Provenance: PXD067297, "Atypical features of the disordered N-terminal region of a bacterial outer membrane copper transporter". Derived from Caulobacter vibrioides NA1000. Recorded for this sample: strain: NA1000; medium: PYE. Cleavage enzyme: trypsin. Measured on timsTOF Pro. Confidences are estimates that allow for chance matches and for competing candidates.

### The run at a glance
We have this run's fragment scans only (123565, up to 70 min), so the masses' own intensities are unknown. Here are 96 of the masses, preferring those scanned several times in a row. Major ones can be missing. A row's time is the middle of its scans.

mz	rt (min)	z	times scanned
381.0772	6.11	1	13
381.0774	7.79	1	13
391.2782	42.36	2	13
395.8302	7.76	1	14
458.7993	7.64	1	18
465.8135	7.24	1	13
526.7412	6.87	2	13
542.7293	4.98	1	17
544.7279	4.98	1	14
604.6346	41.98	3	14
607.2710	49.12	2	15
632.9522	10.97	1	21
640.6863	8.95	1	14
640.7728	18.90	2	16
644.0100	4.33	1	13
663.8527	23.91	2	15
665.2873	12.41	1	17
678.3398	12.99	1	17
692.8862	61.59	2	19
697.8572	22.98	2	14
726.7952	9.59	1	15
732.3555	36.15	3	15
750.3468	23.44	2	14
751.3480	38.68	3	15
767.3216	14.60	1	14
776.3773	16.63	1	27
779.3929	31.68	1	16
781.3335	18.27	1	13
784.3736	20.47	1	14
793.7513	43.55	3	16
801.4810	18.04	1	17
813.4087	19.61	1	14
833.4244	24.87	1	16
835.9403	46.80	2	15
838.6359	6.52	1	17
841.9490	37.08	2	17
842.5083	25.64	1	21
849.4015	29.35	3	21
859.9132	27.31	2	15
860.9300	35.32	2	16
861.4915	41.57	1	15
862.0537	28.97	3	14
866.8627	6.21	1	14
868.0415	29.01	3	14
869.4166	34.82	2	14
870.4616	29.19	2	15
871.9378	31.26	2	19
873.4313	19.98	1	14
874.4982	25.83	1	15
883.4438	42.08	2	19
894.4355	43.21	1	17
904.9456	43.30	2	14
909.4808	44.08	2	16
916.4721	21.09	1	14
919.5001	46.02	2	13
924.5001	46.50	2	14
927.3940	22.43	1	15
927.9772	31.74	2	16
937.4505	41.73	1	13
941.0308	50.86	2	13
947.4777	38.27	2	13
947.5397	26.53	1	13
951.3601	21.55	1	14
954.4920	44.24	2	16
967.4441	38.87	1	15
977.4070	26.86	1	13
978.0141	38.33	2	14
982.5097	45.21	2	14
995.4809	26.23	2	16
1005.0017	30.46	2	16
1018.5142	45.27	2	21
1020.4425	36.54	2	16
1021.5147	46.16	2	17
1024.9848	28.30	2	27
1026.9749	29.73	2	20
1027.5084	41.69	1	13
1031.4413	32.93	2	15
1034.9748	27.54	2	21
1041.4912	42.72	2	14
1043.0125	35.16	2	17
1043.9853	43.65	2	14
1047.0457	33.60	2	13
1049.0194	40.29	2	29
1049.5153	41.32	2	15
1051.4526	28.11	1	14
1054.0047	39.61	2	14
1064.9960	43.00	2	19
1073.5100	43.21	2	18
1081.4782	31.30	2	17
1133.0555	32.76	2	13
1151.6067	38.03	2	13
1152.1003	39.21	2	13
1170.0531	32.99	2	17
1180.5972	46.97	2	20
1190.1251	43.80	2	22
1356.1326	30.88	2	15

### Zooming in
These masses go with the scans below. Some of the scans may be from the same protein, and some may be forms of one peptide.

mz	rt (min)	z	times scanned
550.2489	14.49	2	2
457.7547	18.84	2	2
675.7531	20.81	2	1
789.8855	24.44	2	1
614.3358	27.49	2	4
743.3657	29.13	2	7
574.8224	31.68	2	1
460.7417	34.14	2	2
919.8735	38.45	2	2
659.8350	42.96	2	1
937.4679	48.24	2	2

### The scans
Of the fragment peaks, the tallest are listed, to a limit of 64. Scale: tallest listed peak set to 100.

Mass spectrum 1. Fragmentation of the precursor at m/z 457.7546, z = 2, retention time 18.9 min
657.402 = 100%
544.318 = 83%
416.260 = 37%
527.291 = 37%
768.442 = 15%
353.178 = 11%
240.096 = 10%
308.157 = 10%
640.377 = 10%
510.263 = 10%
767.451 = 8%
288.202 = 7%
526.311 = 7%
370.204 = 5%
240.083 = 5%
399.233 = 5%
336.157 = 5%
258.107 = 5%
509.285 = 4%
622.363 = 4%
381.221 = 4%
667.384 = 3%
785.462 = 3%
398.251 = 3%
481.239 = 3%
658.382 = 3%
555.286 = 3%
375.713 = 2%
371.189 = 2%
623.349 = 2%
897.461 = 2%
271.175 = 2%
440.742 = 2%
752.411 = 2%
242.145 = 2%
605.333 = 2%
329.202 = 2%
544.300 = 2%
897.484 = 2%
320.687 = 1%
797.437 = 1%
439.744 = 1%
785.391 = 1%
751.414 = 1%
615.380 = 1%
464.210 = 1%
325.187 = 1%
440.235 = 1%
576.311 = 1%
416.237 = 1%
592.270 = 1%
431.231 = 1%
Possible identities:
  EQLQQIR (0.99)
From: Keratin, type I cytoskeletal 10 (KRT10, P13645, Homo sapiens) (or a close relative), a common contaminant
Labelled peaks: b2-H2O 240.096 | b2 258.107 | y2-NH3 271.175 | y2 288.202 | y5-NH3^2+ 320.687 | y5^2+ 329.202 | b3-H2O 353.178 | int(QLQ) 370.204 | b3 371.189 | y3-H2O 398.251 | y3-NH3 399.233 | y3 416.260 | b4-H2O 481.239 | y4-H2O 526.311 | y4-NH3 527.291 | y4 544.318 | y5-NH3 640.377 | y5 657.402 | y6-NH3 768.442 | y6 785.462

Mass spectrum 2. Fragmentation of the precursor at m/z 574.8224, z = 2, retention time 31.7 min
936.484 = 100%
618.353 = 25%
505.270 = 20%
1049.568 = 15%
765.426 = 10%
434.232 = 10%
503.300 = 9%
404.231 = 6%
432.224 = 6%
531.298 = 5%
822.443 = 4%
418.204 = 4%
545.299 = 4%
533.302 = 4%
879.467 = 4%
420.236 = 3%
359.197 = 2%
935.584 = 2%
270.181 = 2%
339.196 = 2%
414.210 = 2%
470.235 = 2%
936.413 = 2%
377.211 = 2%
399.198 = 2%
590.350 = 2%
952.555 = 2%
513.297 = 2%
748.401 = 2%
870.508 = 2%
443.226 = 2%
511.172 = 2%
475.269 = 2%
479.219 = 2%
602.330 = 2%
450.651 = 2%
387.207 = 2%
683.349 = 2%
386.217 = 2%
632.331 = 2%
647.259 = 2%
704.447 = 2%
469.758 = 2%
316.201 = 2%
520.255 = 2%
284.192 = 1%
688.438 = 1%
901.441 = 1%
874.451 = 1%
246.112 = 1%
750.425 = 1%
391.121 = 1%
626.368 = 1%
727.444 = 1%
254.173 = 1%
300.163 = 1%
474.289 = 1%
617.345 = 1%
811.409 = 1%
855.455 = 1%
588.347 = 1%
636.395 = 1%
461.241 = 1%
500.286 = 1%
Possible identities:
  VLGGGFIAGTTR (0.99)
From: tRNA-specific 2-thiouridylase MnmA (mnmA, P58074)
Labelled peaks: b3 270.181 | y3-H2O 359.197 | y3 377.211 | y4 434.232 | y5 505.270 | b6 531.298 | y6 618.353 | b7-H2O 626.368 | y7-NH3 748.401 | y7 765.426 | y8 822.443 | b10-H2O 855.455 | y9 879.467 | y10 936.484 | y11 1049.568

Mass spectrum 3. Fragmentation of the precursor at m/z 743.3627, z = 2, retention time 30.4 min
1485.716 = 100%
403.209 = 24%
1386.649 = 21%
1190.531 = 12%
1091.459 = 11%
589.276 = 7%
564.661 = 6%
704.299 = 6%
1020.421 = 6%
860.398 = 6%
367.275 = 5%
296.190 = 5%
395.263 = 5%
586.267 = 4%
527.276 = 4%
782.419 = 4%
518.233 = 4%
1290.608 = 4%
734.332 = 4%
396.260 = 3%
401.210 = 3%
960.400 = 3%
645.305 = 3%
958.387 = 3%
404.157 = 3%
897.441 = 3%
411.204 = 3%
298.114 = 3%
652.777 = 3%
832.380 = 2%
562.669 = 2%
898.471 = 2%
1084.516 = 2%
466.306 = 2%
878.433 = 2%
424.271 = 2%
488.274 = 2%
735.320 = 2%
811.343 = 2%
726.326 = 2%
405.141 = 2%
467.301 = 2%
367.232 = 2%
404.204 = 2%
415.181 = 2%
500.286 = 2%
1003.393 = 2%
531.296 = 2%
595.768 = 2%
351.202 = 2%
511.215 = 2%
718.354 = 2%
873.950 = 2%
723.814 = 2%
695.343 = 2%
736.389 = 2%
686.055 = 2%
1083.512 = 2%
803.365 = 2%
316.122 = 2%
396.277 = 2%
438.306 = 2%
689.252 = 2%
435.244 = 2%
Possible identities:
  VPVVAC(+57.02)GVDADPMR (0.99)
From: Transcriptional regulatory protein FlbD (flbD, P17899)
Labelled peaks: int(PVVA) 367.232 | b4 395.263 | y3 403.209 | a5 438.306 | b5 466.306 | y4 518.233 | y5 589.276 | y11^2+ 595.768 | y12^2+ 645.305 | y6 704.299 | b8 782.419 | y7 803.365 | y8 860.398 | b9 897.441 | y9-NH3 1003.393 | y9 1020.421 | b11 1083.512 | b11 M+1 1084.516 | y10 1091.459 | y11 1190.531 | y13 1386.649 | parent 1485.716

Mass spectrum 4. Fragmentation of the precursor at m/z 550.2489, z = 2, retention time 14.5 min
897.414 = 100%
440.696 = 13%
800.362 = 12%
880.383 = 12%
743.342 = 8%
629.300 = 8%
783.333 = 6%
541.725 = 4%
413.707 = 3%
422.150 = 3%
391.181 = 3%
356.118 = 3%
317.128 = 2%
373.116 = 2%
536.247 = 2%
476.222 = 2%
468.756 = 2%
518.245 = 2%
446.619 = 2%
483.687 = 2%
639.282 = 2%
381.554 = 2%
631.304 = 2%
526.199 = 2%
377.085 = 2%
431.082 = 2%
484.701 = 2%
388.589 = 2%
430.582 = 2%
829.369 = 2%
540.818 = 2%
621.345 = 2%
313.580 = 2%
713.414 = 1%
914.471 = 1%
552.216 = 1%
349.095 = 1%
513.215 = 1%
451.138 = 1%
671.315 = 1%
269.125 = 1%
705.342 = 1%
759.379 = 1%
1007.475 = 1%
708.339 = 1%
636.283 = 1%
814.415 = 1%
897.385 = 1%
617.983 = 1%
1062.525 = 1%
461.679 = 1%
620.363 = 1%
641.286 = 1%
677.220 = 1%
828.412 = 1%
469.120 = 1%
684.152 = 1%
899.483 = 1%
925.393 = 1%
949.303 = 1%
Possible identities:
  AMPGNGGNRPE (0.80)
  something unlisted (0.20)
From: tRNA-specific 2-thiouridylase MnmA (mnmA, P58074), if the peptide is right
Labelled peaks: int(PGN) 269.125 | y9-NH3^2+ 440.696 | y6 629.300 | y7 743.342 | y8-NH3 783.333 | y8 800.362 | y9-NH3 880.383 | y9 897.414

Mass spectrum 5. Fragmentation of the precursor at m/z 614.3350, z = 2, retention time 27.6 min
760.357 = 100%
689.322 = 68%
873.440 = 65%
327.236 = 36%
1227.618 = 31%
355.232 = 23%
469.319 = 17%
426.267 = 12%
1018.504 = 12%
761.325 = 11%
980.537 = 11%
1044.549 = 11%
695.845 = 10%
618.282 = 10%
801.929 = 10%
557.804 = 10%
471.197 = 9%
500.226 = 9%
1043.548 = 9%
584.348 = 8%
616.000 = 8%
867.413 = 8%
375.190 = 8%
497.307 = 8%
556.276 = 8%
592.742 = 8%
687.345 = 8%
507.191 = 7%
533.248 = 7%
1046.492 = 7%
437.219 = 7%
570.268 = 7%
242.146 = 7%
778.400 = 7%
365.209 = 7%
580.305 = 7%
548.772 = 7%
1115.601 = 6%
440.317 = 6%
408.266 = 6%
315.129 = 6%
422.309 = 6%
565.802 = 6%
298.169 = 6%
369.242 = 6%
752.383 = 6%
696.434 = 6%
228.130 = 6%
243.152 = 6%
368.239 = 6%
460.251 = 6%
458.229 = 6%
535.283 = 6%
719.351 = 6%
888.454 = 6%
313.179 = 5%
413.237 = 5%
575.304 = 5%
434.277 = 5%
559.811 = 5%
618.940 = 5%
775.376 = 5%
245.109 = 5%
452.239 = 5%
Possible identities:
  IAGLIAANEAER (0.99)
From: Transcriptional regulatory protein FlbD (flbD, P17899)
Labelled peaks: b3 242.146 | int(ANE) 315.129 | a4 327.236 | b4 355.232 | y8^2+ 437.219 | y11^2+ 557.804 | y5 618.282 | y6 689.322 | y7 760.357 | y8 873.440 | y10 1043.548 | y10 M+1 1044.549

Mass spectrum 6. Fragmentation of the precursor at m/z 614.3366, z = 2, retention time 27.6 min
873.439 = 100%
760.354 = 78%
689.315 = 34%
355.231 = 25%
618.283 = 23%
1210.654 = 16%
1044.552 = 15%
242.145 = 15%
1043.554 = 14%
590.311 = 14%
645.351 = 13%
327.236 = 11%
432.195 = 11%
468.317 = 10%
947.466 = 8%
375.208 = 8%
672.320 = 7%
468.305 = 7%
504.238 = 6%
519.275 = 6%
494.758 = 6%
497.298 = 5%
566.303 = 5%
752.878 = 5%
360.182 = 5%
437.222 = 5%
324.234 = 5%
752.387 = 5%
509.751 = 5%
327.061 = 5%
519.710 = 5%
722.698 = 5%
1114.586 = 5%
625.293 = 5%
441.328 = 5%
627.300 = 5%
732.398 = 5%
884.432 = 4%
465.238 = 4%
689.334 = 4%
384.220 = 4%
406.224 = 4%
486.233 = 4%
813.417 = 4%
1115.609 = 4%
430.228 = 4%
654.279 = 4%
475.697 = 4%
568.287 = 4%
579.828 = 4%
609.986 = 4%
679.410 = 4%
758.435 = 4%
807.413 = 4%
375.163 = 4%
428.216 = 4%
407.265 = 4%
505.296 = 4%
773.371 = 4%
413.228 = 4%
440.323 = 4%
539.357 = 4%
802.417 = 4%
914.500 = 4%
Same precursor as scan 5 and at about the same time. Shared peaks include scan 5's b3, b4, y5, y6, y7, y8, y8^2+ and y10.
Possible identities:
  IAGLIAANEAER (0.99)
From: Transcriptional regulatory protein FlbD (flbD, P17899)
Labelled peaks: b3 242.145 | a4 327.236 | b4 355.231 | y8-H2O^2+ 428.216 | y8^2+ 437.222 | a5 440.323 | b5 468.317 | y4-H2O 486.233 | y4 504.238 | b6 539.357 | y5 618.283 | y6 689.315 | y7 760.354 | y8 873.439 | y10 1043.554 | y10 M+1 1044.552 | y11 1114.586

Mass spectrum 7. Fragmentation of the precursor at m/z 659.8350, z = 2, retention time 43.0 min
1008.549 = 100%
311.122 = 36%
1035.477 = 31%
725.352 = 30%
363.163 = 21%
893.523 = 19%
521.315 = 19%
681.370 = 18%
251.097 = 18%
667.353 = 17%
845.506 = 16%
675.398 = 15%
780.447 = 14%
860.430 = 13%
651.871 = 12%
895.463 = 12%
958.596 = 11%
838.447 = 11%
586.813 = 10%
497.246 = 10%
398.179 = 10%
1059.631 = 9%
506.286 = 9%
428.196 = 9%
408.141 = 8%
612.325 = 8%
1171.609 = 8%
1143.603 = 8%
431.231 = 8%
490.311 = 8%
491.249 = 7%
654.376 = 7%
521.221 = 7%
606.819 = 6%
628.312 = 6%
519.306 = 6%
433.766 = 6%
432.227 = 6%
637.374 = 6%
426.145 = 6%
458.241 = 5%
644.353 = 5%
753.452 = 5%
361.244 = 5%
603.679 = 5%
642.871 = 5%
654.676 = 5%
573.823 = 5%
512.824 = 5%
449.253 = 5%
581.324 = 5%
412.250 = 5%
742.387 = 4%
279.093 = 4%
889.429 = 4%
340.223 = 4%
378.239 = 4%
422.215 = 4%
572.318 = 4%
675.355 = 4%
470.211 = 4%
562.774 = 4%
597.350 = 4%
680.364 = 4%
Possible identities:
  IGIPHYVLDYE (0.99)
From: tRNA-specific 2-thiouridylase MnmA (mnmA, P58074)
Labelled peaks: y2 311.122 | int(PHY) 398.179 | y3-H2O 408.141 | y3 426.145 | int(YVLD) 491.249 | int(PHYV) 497.246 | y4-H2O 521.221 | b6 681.370 | b7 780.447 | b8 893.523 | b9 1008.549 | y8 1035.477 | b10 1171.609

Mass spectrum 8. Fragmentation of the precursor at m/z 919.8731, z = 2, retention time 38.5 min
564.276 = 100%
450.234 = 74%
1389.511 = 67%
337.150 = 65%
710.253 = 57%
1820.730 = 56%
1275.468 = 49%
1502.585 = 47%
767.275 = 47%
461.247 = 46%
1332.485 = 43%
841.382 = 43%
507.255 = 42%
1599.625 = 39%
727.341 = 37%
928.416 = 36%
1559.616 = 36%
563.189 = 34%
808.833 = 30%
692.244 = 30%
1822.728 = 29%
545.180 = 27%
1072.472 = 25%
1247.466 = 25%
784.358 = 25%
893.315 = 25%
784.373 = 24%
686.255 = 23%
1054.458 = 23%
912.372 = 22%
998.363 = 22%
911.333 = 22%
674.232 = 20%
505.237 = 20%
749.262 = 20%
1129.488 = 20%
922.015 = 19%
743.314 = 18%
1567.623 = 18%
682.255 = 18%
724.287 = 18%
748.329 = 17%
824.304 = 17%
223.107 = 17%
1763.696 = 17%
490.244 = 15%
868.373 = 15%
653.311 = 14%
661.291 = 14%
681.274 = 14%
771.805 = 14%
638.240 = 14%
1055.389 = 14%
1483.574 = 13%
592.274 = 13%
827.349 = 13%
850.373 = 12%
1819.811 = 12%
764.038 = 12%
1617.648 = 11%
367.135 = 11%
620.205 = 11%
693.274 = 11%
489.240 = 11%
Possible identities:
  GSSGGGC(+57.02)FGGSSGGYGGLGGFG (0.99)
From: Keratin, type I cytoskeletal 10 (KRT10, P13645, Homo sapiens) (or a close relative), a common contaminant
Labelled peaks: y2 223.107 | y4 337.150 | y5 450.234 | y6 507.255 | b7-H2O 545.180 | b7 563.189 | y7 564.276 | b8-H2O 692.244 | b8 710.253 | y8 727.341 | b9-H2O 749.262 | b9 767.275 | y9 784.358 | b10 824.304 | y10 841.382 | b11-H2O 893.315 | b11 911.333 | y11 928.416 | b12 998.363 | y13-H2O 1054.458 | b13 1055.389 | y13 1072.472 | y14 1129.488 | a15 1247.466 | b15 1275.468 | b16 1332.485 | b17 1389.511 | b18 1502.585 | b19 1559.616 | b21 1763.696

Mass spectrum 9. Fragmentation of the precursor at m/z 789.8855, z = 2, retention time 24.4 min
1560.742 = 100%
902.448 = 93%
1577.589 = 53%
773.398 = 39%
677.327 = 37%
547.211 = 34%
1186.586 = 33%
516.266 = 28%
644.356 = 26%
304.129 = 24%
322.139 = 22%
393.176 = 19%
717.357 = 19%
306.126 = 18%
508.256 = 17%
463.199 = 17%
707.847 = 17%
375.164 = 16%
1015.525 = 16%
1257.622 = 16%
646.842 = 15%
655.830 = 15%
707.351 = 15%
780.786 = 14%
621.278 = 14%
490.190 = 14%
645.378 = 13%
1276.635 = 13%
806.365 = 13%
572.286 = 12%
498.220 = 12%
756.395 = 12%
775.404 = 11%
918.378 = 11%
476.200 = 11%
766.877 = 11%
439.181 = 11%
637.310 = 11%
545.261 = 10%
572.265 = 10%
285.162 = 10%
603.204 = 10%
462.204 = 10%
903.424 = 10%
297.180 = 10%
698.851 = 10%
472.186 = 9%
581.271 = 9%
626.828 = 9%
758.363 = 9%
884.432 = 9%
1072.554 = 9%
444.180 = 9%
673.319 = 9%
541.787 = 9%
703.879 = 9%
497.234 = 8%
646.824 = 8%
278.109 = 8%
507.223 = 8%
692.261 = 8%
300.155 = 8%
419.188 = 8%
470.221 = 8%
Possible identities:
  YSAANGIEEKPISAE (0.99)
From: Transcriptional regulatory protein FlbD (flbD, P17899)
Labelled peaks: int(GIE) 300.155 | b3-H2O 304.129 | y3 306.126 | b3 322.139 | b4-H2O 375.164 | b4 393.176 | b5-NH3 490.190 | b5 507.223 | y5 516.266 | b6-NH3 547.211 | b11-NH3^2+ 572.265 | y6 644.356 | y13-H2O^2+ 655.830 | b7 677.327 | b14-H2O^2+ 707.351 | b14-NH3^2+ 707.847 | y7 773.398 | b8 806.365 | y8-H2O 884.432 | y8 902.448 | b9-NH3 918.378 | y9 1015.525 | y10 1072.554 | y11 1186.586 | y12 1257.622

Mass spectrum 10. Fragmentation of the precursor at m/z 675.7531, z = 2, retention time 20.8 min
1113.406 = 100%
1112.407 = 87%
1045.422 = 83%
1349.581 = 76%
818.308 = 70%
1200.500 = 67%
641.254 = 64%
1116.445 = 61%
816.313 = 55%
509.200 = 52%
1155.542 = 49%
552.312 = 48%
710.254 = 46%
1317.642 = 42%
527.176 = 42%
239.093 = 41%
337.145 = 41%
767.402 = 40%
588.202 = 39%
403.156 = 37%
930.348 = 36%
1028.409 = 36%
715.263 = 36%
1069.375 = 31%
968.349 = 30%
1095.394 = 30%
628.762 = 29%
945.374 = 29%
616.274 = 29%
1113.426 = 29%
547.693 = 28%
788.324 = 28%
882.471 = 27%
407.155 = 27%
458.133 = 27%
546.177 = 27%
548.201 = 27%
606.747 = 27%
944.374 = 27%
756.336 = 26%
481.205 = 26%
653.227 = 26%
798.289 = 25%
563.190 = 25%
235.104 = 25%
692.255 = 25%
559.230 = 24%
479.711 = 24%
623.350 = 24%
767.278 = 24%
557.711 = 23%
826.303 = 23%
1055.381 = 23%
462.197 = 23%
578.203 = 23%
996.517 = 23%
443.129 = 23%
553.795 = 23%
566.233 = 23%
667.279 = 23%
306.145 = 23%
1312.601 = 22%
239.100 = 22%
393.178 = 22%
Compared with scan 8, this peptide measures about 488.24 Da lighter. The peaks in common include scan 8's b7, b8, b9 and b13. Moved by the same mass: that scan's y8 to 239.100 (y2 here), y14 to 641.254 (y8 here).
Possible identities:
  GSSGGGC(+57.02)FGGSSGGYG (0.90)
From: Keratin, type I cytoskeletal 10 (KRT10, P13645, Homo sapiens) (or a close relative), a common contaminant
Labelled peaks: y2 239.100 | b6 403.156 | y6-H2O 509.200 | b7 563.190 | y8 641.254 | b8-H2O 692.255 | b8 710.254 | b9 767.278 | y9 788.324 | y10-H2O 930.348 | b13 1055.381 | b14 1112.407 | b14 M+1 1113.406

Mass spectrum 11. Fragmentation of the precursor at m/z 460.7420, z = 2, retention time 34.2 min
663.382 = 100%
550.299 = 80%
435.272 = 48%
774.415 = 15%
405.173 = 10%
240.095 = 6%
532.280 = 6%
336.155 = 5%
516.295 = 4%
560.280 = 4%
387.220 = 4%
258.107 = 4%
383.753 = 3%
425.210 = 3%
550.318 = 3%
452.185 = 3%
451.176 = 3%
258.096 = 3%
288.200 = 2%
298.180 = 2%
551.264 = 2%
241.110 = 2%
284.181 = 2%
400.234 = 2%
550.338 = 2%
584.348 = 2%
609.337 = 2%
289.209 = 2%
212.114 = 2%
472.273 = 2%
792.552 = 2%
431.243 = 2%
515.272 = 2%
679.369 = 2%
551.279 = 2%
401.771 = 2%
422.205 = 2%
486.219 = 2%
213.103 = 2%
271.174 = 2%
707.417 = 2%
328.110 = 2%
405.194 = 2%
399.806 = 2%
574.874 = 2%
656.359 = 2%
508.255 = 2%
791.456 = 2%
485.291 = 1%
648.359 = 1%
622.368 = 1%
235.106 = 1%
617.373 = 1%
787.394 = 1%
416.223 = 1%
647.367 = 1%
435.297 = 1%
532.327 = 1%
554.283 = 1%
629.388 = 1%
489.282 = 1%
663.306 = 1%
Possible identities:
  EQLDFLR (0.98)
From: tRNA-specific 2-thiouridylase MnmA (mnmA, P58074)
Labelled peaks: b2-H2O 240.095 | b2 258.107 | y2-NH3 271.174 | y2 288.200 | y6-H2O^2+ 387.220 | y3 435.272 | b4 486.219 | y4-H2O 532.280 | y4 550.299 | y5 663.382 | y6-NH3 774.415

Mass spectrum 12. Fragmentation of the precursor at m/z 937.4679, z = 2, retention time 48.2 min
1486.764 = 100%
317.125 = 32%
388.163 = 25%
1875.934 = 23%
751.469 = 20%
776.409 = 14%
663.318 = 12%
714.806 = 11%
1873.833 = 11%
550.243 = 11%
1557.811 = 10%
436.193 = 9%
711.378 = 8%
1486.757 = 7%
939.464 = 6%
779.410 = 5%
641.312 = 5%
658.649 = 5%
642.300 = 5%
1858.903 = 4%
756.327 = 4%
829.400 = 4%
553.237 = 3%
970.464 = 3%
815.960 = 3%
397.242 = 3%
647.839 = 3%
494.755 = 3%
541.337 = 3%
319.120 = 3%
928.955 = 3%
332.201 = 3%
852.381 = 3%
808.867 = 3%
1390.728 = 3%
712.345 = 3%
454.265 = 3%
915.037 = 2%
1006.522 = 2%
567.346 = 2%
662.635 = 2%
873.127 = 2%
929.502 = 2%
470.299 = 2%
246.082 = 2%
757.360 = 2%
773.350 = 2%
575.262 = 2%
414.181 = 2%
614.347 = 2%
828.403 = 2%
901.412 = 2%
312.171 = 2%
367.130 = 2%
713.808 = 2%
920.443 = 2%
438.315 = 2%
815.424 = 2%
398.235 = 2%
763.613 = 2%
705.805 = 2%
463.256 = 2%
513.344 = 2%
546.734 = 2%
Possible identities:
  MNAAPGVDLTQLLNNM(+15.99)R (0.99)
From: Keratin, type I cytoskeletal 10 (KRT10, P13645, Homo sapiens) (or a close relative), a common contaminant
Labelled peaks: b3 317.125 | b4 388.163 | y3 436.193 | y8-NH3^2+ 494.755 | y4 550.243 | b7 641.312 | y5 663.318 | b8 756.327 | y6 776.409 | y14^2+ 779.410 | b9-NH3 852.381 | parent-NH3^2+ 928.955 | b10 970.464 | y13 1486.764 | y14 1557.811

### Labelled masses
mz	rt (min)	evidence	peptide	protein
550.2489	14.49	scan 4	AMPGNGGNRPE (uncertain)	mnmA, if the peptide is right
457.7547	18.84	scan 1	EQLQQIR	KRT10 of Homo sapiens (or a close relative), a contaminant
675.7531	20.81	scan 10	GSSGGGC(+57.02)FGGSSGGYG	KRT10 of Homo sapiens (or a close relative), a contaminant
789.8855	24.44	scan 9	YSAANGIEEKPISAE	flbD
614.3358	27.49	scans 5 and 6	IAGLIAANEAER	flbD
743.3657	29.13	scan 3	VPVVAC(+57.02)GVDADPMR	flbD
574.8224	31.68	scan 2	VLGGGFIAGTTR	mnmA
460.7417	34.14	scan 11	EQLDFLR	mnmA
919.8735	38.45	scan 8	GSSGGGC(+57.02)FGGSSGGYGGLGGFG	KRT10 of Homo sapiens (or a close relative), a contaminant
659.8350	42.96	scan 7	IGIPHYVLDYE	mnmA
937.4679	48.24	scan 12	MNAAPGVDLTQLLNNM(+15.99)R	KRT10 of Homo sapiens (or a close relative), a contaminant

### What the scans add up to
- Scans 1, 8, 10 and 12: 4 peptides of Keratin, type I cytoskeletal 10 (KRT10, P13645, Homo sapiens), a common contaminant. These scans cover residues 60-81, 306-322 and 416-422 of its 584 residues.
- Scans 2, 7 and 11: 3 peptides of tRNA-specific 2-thiouridylase MnmA (mnmA, P58074). These scans cover residues 73-83, 171-177 and 365-376 of its 383 residues. Scan 4 may belong here too.
- Scans 3, 5, 6 and 9: 3 peptides of Transcriptional regulatory protein FlbD (flbD, P17899). These scans cover residues 57-68, 71-84 and 309-323 of its 455 residues.